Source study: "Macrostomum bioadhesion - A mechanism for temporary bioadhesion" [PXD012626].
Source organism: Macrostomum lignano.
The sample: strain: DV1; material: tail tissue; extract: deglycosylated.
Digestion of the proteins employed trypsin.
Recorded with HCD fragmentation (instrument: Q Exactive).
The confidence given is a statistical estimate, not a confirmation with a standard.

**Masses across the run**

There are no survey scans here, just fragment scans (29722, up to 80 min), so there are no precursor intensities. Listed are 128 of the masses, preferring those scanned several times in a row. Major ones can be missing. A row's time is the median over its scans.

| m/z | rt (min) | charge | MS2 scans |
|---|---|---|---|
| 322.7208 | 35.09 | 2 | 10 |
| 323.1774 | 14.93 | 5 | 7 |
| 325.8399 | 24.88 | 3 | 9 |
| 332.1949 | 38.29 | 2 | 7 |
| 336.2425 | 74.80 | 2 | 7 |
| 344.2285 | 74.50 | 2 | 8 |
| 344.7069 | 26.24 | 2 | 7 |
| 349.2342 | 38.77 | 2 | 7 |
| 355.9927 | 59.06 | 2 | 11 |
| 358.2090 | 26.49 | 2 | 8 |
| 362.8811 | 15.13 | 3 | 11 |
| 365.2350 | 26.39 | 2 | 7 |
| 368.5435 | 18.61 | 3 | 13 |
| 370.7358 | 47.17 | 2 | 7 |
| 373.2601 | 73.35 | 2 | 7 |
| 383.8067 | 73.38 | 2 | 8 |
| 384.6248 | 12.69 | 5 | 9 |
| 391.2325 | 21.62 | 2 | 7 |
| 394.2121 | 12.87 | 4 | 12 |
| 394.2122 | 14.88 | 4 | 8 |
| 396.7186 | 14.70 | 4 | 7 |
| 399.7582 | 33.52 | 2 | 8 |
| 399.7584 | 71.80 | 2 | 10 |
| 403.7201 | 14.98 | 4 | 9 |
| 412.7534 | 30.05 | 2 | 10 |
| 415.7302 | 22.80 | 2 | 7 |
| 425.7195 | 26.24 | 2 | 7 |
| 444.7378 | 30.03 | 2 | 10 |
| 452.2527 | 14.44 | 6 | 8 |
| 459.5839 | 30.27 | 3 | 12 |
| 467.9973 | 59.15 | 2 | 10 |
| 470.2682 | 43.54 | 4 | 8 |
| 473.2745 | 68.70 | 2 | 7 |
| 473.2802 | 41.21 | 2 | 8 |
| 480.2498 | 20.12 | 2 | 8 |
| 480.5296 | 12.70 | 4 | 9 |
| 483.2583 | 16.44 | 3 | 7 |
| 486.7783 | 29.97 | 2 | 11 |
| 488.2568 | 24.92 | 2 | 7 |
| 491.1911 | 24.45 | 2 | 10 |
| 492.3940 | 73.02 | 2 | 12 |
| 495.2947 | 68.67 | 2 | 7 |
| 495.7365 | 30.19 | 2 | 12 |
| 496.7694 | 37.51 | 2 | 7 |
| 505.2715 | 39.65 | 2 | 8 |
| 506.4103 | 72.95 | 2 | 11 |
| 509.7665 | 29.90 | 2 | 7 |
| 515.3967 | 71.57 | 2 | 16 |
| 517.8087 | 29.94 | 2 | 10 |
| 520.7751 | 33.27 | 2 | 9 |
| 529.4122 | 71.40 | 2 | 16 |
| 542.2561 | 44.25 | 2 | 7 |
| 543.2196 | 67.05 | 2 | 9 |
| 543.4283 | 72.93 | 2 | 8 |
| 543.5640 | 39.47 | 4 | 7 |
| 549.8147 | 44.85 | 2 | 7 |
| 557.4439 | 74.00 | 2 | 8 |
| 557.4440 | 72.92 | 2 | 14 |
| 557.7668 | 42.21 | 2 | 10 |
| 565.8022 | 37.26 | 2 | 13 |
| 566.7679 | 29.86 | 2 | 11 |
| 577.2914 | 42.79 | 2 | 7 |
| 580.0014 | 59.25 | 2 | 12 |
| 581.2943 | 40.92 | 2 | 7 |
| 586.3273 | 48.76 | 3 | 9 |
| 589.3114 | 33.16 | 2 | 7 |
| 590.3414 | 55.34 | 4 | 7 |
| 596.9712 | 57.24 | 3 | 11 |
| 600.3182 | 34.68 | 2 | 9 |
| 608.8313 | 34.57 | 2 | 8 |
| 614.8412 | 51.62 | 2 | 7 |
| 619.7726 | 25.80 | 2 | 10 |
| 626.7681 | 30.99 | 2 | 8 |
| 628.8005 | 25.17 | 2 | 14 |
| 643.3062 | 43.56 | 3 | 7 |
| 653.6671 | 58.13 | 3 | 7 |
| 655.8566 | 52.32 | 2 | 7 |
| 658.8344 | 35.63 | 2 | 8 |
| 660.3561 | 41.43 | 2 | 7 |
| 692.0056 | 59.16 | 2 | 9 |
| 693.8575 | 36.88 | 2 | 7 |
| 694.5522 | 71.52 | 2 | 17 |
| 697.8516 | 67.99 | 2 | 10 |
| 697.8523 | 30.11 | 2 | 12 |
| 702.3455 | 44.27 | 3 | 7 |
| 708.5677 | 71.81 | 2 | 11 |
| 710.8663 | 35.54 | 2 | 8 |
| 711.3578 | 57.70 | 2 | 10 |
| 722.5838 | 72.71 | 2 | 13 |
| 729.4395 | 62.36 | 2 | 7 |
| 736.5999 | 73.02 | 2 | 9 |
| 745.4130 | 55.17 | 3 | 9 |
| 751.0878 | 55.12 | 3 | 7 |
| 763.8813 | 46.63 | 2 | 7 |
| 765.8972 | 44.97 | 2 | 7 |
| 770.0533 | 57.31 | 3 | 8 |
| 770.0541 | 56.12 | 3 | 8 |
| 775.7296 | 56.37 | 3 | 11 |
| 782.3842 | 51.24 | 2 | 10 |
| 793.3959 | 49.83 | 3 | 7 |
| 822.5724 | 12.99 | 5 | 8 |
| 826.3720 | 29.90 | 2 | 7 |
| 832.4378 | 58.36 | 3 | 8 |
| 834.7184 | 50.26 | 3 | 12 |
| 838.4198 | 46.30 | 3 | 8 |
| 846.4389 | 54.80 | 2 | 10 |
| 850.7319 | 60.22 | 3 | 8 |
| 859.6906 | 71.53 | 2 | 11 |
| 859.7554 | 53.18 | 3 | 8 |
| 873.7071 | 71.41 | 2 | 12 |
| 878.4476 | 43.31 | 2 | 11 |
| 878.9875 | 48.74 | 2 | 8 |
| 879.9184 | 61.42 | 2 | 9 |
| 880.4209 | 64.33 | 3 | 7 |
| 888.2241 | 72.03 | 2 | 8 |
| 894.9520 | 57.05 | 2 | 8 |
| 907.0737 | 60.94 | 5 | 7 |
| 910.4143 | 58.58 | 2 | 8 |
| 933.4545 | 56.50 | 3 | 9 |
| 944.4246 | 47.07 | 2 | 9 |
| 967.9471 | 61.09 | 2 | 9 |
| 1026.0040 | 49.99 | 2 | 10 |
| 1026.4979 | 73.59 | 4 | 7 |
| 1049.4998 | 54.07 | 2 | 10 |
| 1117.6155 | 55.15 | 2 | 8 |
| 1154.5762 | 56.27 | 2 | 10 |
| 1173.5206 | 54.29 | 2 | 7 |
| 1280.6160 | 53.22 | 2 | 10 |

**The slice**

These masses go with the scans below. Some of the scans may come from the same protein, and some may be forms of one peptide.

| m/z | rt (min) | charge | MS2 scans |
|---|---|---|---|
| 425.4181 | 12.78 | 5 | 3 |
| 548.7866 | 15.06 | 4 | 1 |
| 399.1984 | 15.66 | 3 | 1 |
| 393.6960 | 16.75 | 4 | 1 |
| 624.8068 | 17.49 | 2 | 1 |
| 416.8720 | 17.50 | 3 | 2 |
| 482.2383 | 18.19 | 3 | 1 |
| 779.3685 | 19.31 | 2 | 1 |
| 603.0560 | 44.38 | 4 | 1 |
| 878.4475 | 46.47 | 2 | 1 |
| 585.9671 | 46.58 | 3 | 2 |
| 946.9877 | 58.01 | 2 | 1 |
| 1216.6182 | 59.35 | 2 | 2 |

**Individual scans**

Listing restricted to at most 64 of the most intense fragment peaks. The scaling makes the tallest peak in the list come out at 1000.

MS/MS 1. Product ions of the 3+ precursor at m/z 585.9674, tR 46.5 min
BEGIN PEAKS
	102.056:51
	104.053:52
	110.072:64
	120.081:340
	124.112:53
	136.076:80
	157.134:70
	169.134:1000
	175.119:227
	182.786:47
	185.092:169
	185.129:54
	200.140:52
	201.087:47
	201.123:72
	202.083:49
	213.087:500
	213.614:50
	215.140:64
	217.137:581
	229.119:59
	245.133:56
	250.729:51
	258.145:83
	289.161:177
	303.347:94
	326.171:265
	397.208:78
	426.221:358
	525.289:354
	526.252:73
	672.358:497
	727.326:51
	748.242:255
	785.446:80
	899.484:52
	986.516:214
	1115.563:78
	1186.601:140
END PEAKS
Ions assigned: 175.119 y1 | 289.161 y2 | 426.221 y3 | 213.614 y3²⁺ | 525.289 y4 | 672.358 y5 | 785.446 y6 | 899.484 y7 | 986.516 y8 | 1115.563 y9 | 1186.601 y10 | 245.133 b2 | 217.137 a2 | 157.134 internal LA-CO | 185.092 internal PD-CO | 185.129 internal LA | 201.087 internal AE | 201.123 internal DL-CO | 202.083 internal SN | 213.087 internal PD | 229.119 internal DL | 326.171 internal PDL | 397.208 internal PDLA | 526.252 internal PDLAE | 102.056 E immonium | 104.053 M immonium | 110.072 H immonium | 120.081 F immonium
Proposed sequence: LMPDLAESNIFVHNR
Confidence: 0.99

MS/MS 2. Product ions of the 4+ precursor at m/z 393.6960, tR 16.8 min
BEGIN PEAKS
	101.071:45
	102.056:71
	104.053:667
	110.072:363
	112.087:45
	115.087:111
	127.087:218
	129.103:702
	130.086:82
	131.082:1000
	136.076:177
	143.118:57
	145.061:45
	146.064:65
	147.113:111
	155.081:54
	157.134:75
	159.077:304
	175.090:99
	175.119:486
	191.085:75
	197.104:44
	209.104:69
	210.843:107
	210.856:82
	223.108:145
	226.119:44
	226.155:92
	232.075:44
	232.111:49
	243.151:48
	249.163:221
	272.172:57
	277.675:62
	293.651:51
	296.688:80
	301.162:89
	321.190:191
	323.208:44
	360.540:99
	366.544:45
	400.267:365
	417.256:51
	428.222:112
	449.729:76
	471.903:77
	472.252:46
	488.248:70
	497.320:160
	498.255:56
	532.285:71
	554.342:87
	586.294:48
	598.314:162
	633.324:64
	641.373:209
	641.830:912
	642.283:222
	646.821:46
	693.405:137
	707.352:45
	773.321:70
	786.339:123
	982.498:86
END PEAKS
Ions assigned: 175.119 y1 | 400.267 y3 | 497.320 y4 | 249.163 y4²⁺ | 554.342 y5 | 277.675 y5²⁺ | 641.373 y6 | 321.190 y6²⁺ | 982.498 y9 | 598.314 y11²⁺ | 641.830 y12²⁺ | 428.222 y12³⁺ | 707.352 y13²⁺ | 471.903 y13³⁺ | 159.077 b2 | 131.082 a2 | 127.087 internal GP-CO | 145.061 internal SG | 155.081 internal GP | 226.155 internal PK | 301.162 internal SGR | 323.208 internal PPK | 102.056 E immonium | 104.053 M immonium | 112.087 R-NH3 immonium
Proposed sequence: SAMSGRPEDSGPPKR
Confidence: 0.99

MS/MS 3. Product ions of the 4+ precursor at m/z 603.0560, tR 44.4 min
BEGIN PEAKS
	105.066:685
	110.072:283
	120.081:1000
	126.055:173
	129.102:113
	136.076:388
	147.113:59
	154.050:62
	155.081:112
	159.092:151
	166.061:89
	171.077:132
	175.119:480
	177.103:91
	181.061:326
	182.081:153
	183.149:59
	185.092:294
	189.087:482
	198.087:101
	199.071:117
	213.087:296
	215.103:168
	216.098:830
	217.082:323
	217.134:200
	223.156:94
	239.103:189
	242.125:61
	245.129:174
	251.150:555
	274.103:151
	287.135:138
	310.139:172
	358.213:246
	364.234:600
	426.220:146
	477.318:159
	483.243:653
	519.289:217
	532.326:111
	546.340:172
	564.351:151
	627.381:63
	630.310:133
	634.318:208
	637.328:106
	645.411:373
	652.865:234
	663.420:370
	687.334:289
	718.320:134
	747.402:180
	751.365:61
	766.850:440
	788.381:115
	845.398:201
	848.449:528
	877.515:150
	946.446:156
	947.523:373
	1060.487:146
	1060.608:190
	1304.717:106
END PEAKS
Ions assigned: 175.119 y1 | 426.220 y4 | 483.243 y5 | 242.125 y5²⁺ | 630.310 y6 | 687.334 y7 | 788.381 y8 | 845.398 y9 | 946.446 y10 | 1060.487 y11 | 718.320 y14²⁺ | 766.850 y15²⁺ | 251.150 b2 | 364.234 b3 | 477.318 b4 | 564.351 b5 | 663.420 b6 | 877.515 b8 | 546.340 b5-H2O | 645.411 b6-H2O | 223.156 a2 | 185.092 internal DP-CO | 198.087 internal NT-H2O | 213.087 internal DP | 215.103 internal VD | 216.098 internal NT | 310.139 internal DPP | 110.072 H immonium | 120.081 F immonium | 136.076 Y immonium
Proposed sequence: LHLLSVVDPPDYNTGTGFGGGHR
Confidence: 0.99

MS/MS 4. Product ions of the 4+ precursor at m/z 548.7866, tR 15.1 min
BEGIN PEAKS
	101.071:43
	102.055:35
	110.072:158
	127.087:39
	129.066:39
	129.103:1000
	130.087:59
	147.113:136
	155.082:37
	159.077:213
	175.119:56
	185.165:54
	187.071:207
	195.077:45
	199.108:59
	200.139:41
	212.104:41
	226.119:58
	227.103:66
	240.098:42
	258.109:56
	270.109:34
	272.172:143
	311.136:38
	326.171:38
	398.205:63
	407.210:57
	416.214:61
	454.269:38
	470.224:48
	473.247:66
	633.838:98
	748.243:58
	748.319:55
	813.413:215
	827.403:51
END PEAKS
Ions assigned: 147.113 y1 | 416.214 y4 | 813.413 y8 | 407.210 y8²⁺ | 633.838 y12²⁺ | 258.109 b2 | 129.103 y1-H2O | 130.087 y1-NH3 | 398.205 y4-H2O | 240.098 b2-H2O | 311.136 b3-H2O | 101.071 a1 | 270.109 internal PGD | 326.171 internal PEV | 454.269 internal KPEV | 470.224 internal KPED | 102.055 E immonium
Proposed sequence: QEAKPEDKPEVKPGDKPGDK
Confidence: 0.90

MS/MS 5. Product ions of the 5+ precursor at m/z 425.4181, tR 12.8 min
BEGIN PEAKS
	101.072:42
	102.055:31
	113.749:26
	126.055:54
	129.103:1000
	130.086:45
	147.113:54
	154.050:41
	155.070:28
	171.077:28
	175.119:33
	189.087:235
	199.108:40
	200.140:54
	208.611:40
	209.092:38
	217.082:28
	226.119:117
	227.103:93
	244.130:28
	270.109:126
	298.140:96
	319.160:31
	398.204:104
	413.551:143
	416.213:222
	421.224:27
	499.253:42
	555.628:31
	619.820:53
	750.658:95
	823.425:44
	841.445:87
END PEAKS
Ions assigned: 147.113 y1 | 319.160 y3 | 416.213 y4 | 208.611 y4²⁺ | 841.445 y8 | 421.224 y8²⁺ | 619.820 y12²⁺ | 413.551 y12³⁺ | 217.082 b2 | 129.103 y1-H2O | 130.086 y1-NH3 | 244.130 y2-H2O | 398.204 y4-H2O | 823.425 y8-H2O | 189.087 a2 | 270.109 internal PGD | 298.140 internal PEA | 102.055 E immonium
Proposed sequence: SEDKPEAKPGDKPEAKPGDK
Confidence: 0.90

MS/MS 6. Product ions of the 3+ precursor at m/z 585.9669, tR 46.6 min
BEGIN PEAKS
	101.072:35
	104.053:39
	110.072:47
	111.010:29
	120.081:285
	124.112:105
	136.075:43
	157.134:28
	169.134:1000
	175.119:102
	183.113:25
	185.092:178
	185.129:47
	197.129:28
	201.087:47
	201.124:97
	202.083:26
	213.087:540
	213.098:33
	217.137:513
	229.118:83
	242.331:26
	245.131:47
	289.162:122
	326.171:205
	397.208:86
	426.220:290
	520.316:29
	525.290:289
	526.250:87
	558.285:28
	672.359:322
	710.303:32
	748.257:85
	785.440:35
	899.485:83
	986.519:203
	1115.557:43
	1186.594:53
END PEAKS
Same precursor as scan 1 and at about the same time. The peaks in common include scan 1's y3, y4, y5, y6, y7, y8, y9 and y10.
Ions assigned: 175.119 y1 | 289.162 y2 | 426.220 y3 | 525.290 y4 | 672.359 y5 | 785.440 y6 | 899.485 y7 | 986.519 y8 | 1115.557 y9 | 558.285 y9²⁺ | 1186.594 y10 | 245.131 b2 | 217.137 a2 | 157.134 internal LA-CO | 185.092 internal PD-CO | 185.129 internal LA | 201.087 internal AE | 201.124 internal DL-CO | 202.083 internal SN | 213.087 internal PD | 229.118 internal DL | 326.171 internal PDL | 397.208 internal PDLA | 526.250 internal PDLAE | 104.053 M immonium | 110.072 H immonium | 120.081 F immonium
Proposed sequence: LMPDLAESNIFVHNR
Confidence: 0.99

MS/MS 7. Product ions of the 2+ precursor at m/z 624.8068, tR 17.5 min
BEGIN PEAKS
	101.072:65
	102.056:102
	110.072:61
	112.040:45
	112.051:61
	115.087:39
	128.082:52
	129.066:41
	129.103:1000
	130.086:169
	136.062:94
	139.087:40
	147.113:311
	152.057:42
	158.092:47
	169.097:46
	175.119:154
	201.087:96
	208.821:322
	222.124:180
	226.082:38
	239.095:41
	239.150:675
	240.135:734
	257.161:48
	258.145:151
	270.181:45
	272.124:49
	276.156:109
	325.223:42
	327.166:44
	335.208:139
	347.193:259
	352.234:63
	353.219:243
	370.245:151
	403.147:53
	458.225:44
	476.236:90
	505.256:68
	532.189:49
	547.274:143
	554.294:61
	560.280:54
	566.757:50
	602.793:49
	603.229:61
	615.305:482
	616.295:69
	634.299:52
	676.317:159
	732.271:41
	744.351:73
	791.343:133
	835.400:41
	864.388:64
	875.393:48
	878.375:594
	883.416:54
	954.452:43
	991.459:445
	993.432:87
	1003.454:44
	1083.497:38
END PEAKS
Ions assigned: 175.119 y1 | 505.256 y4 | 634.299 y5 | 864.388 y7 | 993.432 y8 | 615.305 b5 | 744.351 b6 | 875.393 b7 | 1003.454 b8 | 158.092 y1-NH3 | 566.757 y9-NH3²⁺ | 239.150 b2-NH3 | 616.295 p-NH3²⁺ | 101.072 Q immonium | 102.056 E immonium
Proposed sequence: VRETEEMQAR
Confidence: 0.95
Probably co-isolated: QKISDEAEAEK [z=2] - 147.113 y1 | 257.161 b2 | 276.156 y2 | 347.193 y3 | 370.245 b3 | 476.236 y4 | 547.274 y5 | 676.317 y6 | 791.343 y7 | 878.375 y8 | 991.459 y9

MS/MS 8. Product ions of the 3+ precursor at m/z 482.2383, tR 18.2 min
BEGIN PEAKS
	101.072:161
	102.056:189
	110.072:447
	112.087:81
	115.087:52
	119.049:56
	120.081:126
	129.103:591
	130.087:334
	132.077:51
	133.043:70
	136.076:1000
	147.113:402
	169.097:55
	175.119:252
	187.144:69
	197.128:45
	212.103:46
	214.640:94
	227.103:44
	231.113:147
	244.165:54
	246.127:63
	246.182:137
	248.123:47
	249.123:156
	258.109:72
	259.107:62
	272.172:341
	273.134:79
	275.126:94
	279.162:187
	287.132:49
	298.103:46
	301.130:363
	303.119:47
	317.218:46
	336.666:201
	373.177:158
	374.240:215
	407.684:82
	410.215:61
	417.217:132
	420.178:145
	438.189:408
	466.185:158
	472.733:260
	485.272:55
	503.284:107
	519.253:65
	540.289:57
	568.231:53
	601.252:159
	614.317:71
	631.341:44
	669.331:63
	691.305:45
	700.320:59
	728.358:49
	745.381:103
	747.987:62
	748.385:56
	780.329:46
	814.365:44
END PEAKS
Ions assigned: 147.113 y1 | 246.182 y2 | 317.218 y3 | 374.240 y4 | 503.284 y5 | 631.341 y6 | 745.381 y7 | 301.130 b2 | 438.189 b3 | 601.252 b4 | 700.320 b5 | 814.365 b6 | 407.684 b6²⁺ | 129.103 y1-H2O | 130.087 y1-NH3 | 485.272 y5-H2O | 614.317 y6-NH3 | 728.358 y7-NH3 | 420.178 b3-H2O | 273.134 a2 | 258.109 internal QE | 275.126 internal HH | 101.072 Q immonium | 102.056 E immonium | 110.072 H immonium | 136.076 Y immonium
Proposed sequence: YHHYVNQEGAVK
Confidence: 0.99

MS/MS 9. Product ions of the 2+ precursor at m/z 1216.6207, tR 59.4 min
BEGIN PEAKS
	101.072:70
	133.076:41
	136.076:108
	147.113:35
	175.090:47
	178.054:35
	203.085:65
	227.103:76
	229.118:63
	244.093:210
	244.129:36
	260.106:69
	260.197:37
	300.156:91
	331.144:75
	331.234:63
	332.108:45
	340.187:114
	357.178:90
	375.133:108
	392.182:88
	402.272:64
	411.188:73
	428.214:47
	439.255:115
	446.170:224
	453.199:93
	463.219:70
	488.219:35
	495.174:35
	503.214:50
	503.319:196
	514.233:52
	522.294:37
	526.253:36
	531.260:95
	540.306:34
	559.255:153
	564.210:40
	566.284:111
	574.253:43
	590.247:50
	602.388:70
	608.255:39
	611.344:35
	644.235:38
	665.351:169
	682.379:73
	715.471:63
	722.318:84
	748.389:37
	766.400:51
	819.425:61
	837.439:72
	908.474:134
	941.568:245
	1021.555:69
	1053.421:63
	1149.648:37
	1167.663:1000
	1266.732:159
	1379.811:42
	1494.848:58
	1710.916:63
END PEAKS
Ions assigned: 147.113 y1 | 260.197 y2 | 331.234 y3 | 402.272 y4 | 503.319 y5 | 602.388 y6 | 715.471 y7 | 941.568 y9 | 1167.663 y11 | 1266.732 y12 | 1379.811 y13 | 1494.848 y14 | 1710.916 y16 | 203.085 b2 | 331.144 b3 | 446.170 b4 | 559.255 b5 | 722.318 b6 | 1053.421 b9 | 1149.648 y11-H2O | 175.090 a2 | 531.260 a5 | 227.103 internal PE | 229.118 internal DL | 244.093 internal QD | 244.129 internal TAA | 260.106 internal MQ | 332.108 internal SED | 340.187 internal PEL | 357.178 internal QDL | 375.133 internal MQD | 392.182 internal DLY | 439.255 internal LVPE | 453.199 internal PEPE | 488.219 internal MQDL | 495.174 internal YSED | 540.306 internal PELVT | 566.284 internal PEPEL | 611.344 internal PELVTA | 665.351 internal PEPELV | 101.072 Q immonium | 136.076 Y immonium
Proposed sequence: AMQDLYSEDLVPEPELVTAALK
Confidence: 0.99

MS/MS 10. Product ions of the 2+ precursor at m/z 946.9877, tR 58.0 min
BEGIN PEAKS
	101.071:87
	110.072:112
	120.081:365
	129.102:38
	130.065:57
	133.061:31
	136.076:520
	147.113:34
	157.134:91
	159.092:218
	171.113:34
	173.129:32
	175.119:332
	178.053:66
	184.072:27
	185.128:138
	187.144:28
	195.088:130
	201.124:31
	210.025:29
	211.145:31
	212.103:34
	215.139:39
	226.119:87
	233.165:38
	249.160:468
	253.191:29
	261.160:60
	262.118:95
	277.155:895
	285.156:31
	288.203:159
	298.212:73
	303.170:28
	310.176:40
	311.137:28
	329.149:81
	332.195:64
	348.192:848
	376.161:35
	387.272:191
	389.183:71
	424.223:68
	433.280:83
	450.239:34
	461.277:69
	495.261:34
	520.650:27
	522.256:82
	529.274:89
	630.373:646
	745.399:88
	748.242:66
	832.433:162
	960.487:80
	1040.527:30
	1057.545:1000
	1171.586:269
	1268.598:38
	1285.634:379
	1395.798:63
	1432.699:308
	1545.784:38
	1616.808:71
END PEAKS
Ions assigned: 175.119 y1 | 288.203 y2 | 387.272 y3 | 630.373 y5 | 745.399 y6 | 832.433 y7 | 960.487 y8 | 1057.545 y9 | 529.274 y9²⁺ | 1171.586 y10 | 1285.634 y11 | 1432.699 y12 | 1545.784 y13 | 1616.808 y14 | 277.155 b2 | 348.192 b3 | 461.277 b4 | 1040.527 y9-NH3 | 1268.598 y11-NH3 | 249.160 a2 | 433.280 a4 | 157.134 internal LA-CO | 185.128 internal LA | 212.103 internal NP | 226.119 internal PQ | 233.165 internal LF-CO | 261.160 internal LF | 262.118 internal FN | 298.212 internal LAL | 332.195 internal ALF | 376.161 internal FNN | 101.071 Q immonium | 120.081 F immonium | 136.076 Y immonium | 159.092 W immonium
Proposed sequence: YLALFNNPQSDGWVIR
Confidence: 0.99

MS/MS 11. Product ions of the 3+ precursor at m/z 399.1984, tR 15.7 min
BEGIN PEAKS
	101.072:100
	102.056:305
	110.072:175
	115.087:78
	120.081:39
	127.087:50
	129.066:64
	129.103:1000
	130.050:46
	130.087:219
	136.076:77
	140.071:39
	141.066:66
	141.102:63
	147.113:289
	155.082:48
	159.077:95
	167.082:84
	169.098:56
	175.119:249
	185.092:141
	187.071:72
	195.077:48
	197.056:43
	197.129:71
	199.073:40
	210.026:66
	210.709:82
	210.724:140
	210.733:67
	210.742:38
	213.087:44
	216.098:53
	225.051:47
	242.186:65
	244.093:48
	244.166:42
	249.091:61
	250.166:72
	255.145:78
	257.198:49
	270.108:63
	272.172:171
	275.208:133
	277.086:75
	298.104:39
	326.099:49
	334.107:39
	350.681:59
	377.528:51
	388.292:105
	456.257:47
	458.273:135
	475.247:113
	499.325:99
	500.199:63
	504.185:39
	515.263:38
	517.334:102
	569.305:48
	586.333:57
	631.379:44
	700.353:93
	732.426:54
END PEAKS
Ions assigned: 147.113 y1 | 275.208 y2 | 388.292 y3 | 517.334 y4 | 631.379 y5 | 732.426 y6 | 277.086 b2 | 334.107 b3 | 129.103 y1-H2O | 130.087 y1-NH3 | 257.198 y2-H2O | 499.325 y4-H2O | 250.166 y4-H2O²⁺ | 515.263 y9-H2O²⁺ | 213.087 b2-CH4SO | 270.108 b3-CH4SO | 500.199 b5-CH4SO | 249.091 a2 | 377.528 p-CH4SO³⁺ | 102.056 E immonium
Proposed sequence: M(+15.99)EGETNELKK via the M+1 peak
Confidence: 0.90

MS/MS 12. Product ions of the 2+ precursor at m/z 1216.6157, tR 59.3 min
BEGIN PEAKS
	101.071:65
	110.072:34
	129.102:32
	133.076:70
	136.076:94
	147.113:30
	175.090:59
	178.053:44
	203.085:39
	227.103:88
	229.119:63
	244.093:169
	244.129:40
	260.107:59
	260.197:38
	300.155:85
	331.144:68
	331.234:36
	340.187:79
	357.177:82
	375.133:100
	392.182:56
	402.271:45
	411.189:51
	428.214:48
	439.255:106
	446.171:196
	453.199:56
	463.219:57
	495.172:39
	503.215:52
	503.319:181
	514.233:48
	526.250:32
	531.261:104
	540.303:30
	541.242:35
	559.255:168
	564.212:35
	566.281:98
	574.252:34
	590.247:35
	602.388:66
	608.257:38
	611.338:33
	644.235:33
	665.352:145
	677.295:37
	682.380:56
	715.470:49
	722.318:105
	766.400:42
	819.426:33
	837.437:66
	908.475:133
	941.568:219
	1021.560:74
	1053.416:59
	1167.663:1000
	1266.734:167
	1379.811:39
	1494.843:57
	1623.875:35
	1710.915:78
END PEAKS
Same precursor as scan 9 and at about the same time. Recurring here: that scan's y6, y7, y9, y11, y12, y13, y14 and y16.
Ions assigned: 147.113 y1 | 260.197 y2 | 331.234 y3 | 402.271 y4 | 503.319 y5 | 602.388 y6 | 715.470 y7 | 941.568 y9 | 1167.663 y11 | 1266.734 y12 | 1379.811 y13 | 1494.843 y14 | 1623.875 y15 | 1710.915 y16 | 203.085 b2 | 331.144 b3 | 446.171 b4 | 559.255 b5 | 722.318 b6 | 1053.416 b9 | 129.102 y1-H2O | 541.242 b5-H2O | 175.090 a2 | 531.261 a5 | 227.103 internal PE | 229.119 internal DL | 244.093 internal QD | 244.129 internal TAA | 260.107 internal MQ | 340.187 internal PEL | 357.177 internal QDL | 375.133 internal MQD | 392.182 internal DLY | 439.255 internal LVPE | 453.199 internal PEPE | 495.172 internal YSED | 540.303 internal PELVT | 566.281 internal PEPEL | 611.338 internal PELVTA | 665.352 internal PEPELV | 101.071 Q immonium | 136.076 Y immonium
Proposed sequence: AMQDLYSEDLVPEPELVTAALK
Confidence: 0.99

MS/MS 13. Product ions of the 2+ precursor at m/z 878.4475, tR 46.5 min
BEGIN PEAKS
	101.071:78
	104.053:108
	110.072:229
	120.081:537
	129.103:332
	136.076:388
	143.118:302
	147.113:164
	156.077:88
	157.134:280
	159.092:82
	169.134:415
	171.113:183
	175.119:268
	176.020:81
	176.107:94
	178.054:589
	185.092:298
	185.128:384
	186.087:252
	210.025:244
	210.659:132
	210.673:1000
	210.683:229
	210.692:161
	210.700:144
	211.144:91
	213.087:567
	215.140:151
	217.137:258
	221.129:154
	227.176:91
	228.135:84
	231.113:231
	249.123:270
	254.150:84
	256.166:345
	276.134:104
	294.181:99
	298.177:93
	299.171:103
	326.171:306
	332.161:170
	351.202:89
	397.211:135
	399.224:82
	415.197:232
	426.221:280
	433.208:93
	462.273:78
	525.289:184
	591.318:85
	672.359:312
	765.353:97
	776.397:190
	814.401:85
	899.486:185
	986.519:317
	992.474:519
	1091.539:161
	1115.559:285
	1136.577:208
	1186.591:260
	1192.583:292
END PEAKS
The same neutral mass as scan 1, in a different charge state and at about the same time. Shared peaks include that scan's y1, y3, y4, y5, y7, y8, y9 and y10.
Ions assigned: 175.119 y1 | 426.221 y3 | 525.289 y4 | 672.359 y5 | 899.486 y7 | 986.519 y8 | 1115.559 y9 | 1186.591 y10 | 217.137 a2 | 326.171 internal PDL | 397.211 internal PDLA | 104.053 M immonium | 110.072 H immonium | 120.081 F immonium
Proposed sequence: LMPDLAESNIFVHNR
Confidence: 0.99

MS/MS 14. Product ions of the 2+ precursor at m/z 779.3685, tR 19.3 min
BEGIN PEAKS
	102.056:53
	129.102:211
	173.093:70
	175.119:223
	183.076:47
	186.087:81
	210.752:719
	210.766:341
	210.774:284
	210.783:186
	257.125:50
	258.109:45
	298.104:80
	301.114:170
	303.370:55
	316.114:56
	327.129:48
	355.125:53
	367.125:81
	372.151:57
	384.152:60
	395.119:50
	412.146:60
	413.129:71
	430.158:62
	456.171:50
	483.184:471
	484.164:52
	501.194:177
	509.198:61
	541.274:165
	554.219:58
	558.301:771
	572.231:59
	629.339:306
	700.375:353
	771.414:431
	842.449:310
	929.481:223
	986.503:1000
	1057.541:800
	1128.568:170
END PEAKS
Ions assigned: 175.119 y1 | 558.301 y5 | 629.339 y6 | 700.375 y7 | 771.414 y8 | 842.449 y9 | 929.481 y10 | 986.503 y11 | 1057.541 y12 | 1128.568 y13 | 316.114 b3 | 430.158 b4 | 501.194 b5 | 572.231 b6 | 541.274 y5-NH3 | 183.076 b2-H2O | 298.104 b3-H2O | 412.146 b4-H2O | 413.129 b4-NH3 | 483.184 b5-H2O | 484.164 b5-NH3 | 554.219 b6-H2O | 102.056 a1 | 173.093 a2 | 186.087 internal NA | 257.125 internal NAA | 301.114 internal ADN | 372.151 internal ADNA
Proposed sequence: EADNAAGSAAAAPTGQR
Confidence: 0.99

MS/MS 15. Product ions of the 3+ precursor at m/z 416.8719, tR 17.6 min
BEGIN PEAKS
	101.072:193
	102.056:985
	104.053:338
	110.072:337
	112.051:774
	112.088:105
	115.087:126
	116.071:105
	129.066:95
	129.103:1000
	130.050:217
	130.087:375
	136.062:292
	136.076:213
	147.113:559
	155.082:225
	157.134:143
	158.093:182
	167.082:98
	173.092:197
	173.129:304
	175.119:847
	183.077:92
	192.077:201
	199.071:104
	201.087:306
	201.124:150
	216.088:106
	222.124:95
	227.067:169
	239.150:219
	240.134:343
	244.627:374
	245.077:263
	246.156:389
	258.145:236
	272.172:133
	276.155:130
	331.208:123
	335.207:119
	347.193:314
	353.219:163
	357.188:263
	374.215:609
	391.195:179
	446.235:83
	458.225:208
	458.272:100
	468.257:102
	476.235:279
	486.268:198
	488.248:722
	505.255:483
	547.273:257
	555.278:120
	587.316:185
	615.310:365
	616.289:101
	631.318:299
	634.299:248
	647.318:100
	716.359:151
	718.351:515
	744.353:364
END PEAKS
Same neutral mass as scan 7, at another charge and at about the same time. The peaks in common include that scan's b5, b6, y1, y4 and y5.
Ions assigned: 175.119 y1 | 246.156 y2 | 374.215 y3 | 505.255 y4 | 634.299 y5 | 486.268 b4 | 615.310 b5 | 744.353 b6 | 158.093 y1-NH3 | 357.188 y3-NH3 | 616.289 y5-H2O | 239.150 b2-NH3 | 468.257 b4-H2O | 458.272 a4 | 587.316 a5 | 716.359 a6 | 101.072 Q immonium | 102.056 E immonium | 104.053 M immonium | 112.088 R-NH3 immonium
Proposed sequence: VRETEEMQAR
Confidence: 0.99

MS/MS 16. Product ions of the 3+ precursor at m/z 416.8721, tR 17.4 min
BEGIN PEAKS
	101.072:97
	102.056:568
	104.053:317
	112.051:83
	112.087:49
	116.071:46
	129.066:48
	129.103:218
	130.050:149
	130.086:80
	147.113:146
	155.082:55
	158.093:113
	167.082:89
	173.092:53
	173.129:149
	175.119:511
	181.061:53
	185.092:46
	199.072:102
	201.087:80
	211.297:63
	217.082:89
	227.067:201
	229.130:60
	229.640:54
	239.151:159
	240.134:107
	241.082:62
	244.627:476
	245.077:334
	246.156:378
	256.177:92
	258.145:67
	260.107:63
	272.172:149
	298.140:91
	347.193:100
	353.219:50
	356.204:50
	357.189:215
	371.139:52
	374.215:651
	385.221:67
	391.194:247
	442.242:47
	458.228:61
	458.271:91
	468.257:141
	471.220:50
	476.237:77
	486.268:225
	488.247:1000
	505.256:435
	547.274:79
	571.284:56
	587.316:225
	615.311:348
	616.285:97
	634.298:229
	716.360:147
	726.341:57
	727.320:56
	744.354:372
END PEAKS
Same precursor as scan 15 and at about the same time. Shared peaks include scan 15's b4, b5, b6, y1, y2, y3, y4 and y5.
Ions assigned: 175.119 y1 | 246.156 y2 | 374.215 y3 | 505.256 y4 | 634.298 y5 | 256.177 b2 | 385.221 b3 | 486.268 b4 | 615.311 b5 | 744.354 b6 | 158.093 y1-NH3 | 229.130 y2-NH3 | 356.204 y3-H2O | 357.189 y3-NH3 | 616.285 y5-H2O | 239.151 b2-NH3 | 468.257 b4-H2O | 726.341 b6-H2O | 727.320 b6-NH3 | 458.271 a4 | 587.316 a5 | 716.360 a6 | 260.107 internal MQ | 101.072 Q immonium | 102.056 E immonium | 104.053 M immonium | 112.087 R-NH3 immonium
Proposed sequence: VRETEEMQAR
Confidence: 0.99

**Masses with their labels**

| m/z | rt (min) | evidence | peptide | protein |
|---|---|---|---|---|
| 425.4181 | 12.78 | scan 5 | SEDKPEAKPGDKPEAKPGDK | SH3 domain-containing protein (A0A267E6D5) |
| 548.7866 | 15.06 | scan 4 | QEAKPEDKPEVKPGDKPGDK | SH3 domain-containing protein (A0A267E6D5) |
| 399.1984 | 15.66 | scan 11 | M(+15.99)EGETNELKK via the M+1 peak | Myosin heavy chain (A0A267EE99) |
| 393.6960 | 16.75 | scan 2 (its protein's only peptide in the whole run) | SAMSGRPEDSGPPKR | Cilia- and flagella-associated protein 36 (A0A267H747) (rests on one peptide) |
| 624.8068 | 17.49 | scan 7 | VRETEEMQAR | UspA domain-containing protein (A0A267FK68) |
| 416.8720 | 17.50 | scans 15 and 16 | VRETEEMQAR | UspA domain-containing protein (A0A267FK68) |
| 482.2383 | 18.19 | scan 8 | YHHYVNQEGAVK | MACPF domain-containing protein (A0A267FHC7) |
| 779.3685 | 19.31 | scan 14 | EADNAAGSAAAAPTGQR | RRM domain-containing protein (A0A1I8G0H7) |
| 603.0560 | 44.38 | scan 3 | LHLLSVVDPPDYNTGTGFGGGHR | UspA domain-containing protein (A0A267FK68) |
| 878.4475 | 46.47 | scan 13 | LMPDLAESNIFVHNR | UspA domain-containing protein (A0A267FK68) |
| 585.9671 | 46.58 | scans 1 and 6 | LMPDLAESNIFVHNR | UspA domain-containing protein (A0A267FK68) |
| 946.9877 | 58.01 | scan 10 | YLALFNNPQSDGWVIR | Serine hydroxymethyltransferase (A0A1I8GMN5) |
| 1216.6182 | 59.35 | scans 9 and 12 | AMQDLYSEDLVPEPELVTAALK | Serine hydroxymethyltransferase (A0A1I8GMN5) |

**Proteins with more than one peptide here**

- Scans 1, 3, 6, 7, 13, 15 and 16: 3 peptides of UspA domain-containing protein (BOX15_Mlig030568g1, A0A267FK68). These scans cover residues 36-58, 70-79 and 88-102 of its 162 residues.
- Scans 4 and 5: 2 peptides of SH3 domain-containing protein (BOX15_Mlig008497g2, A0A267E6D5). These scans cover residues 260-279 and 316-335 of its 1561 residues.
- Scans 9, 10 and 12: 2 peptides of Serine hydroxymethyltransferase (A0A1I8GMN5). These scans cover residues 48-63 and 65-86 of its 633 residues.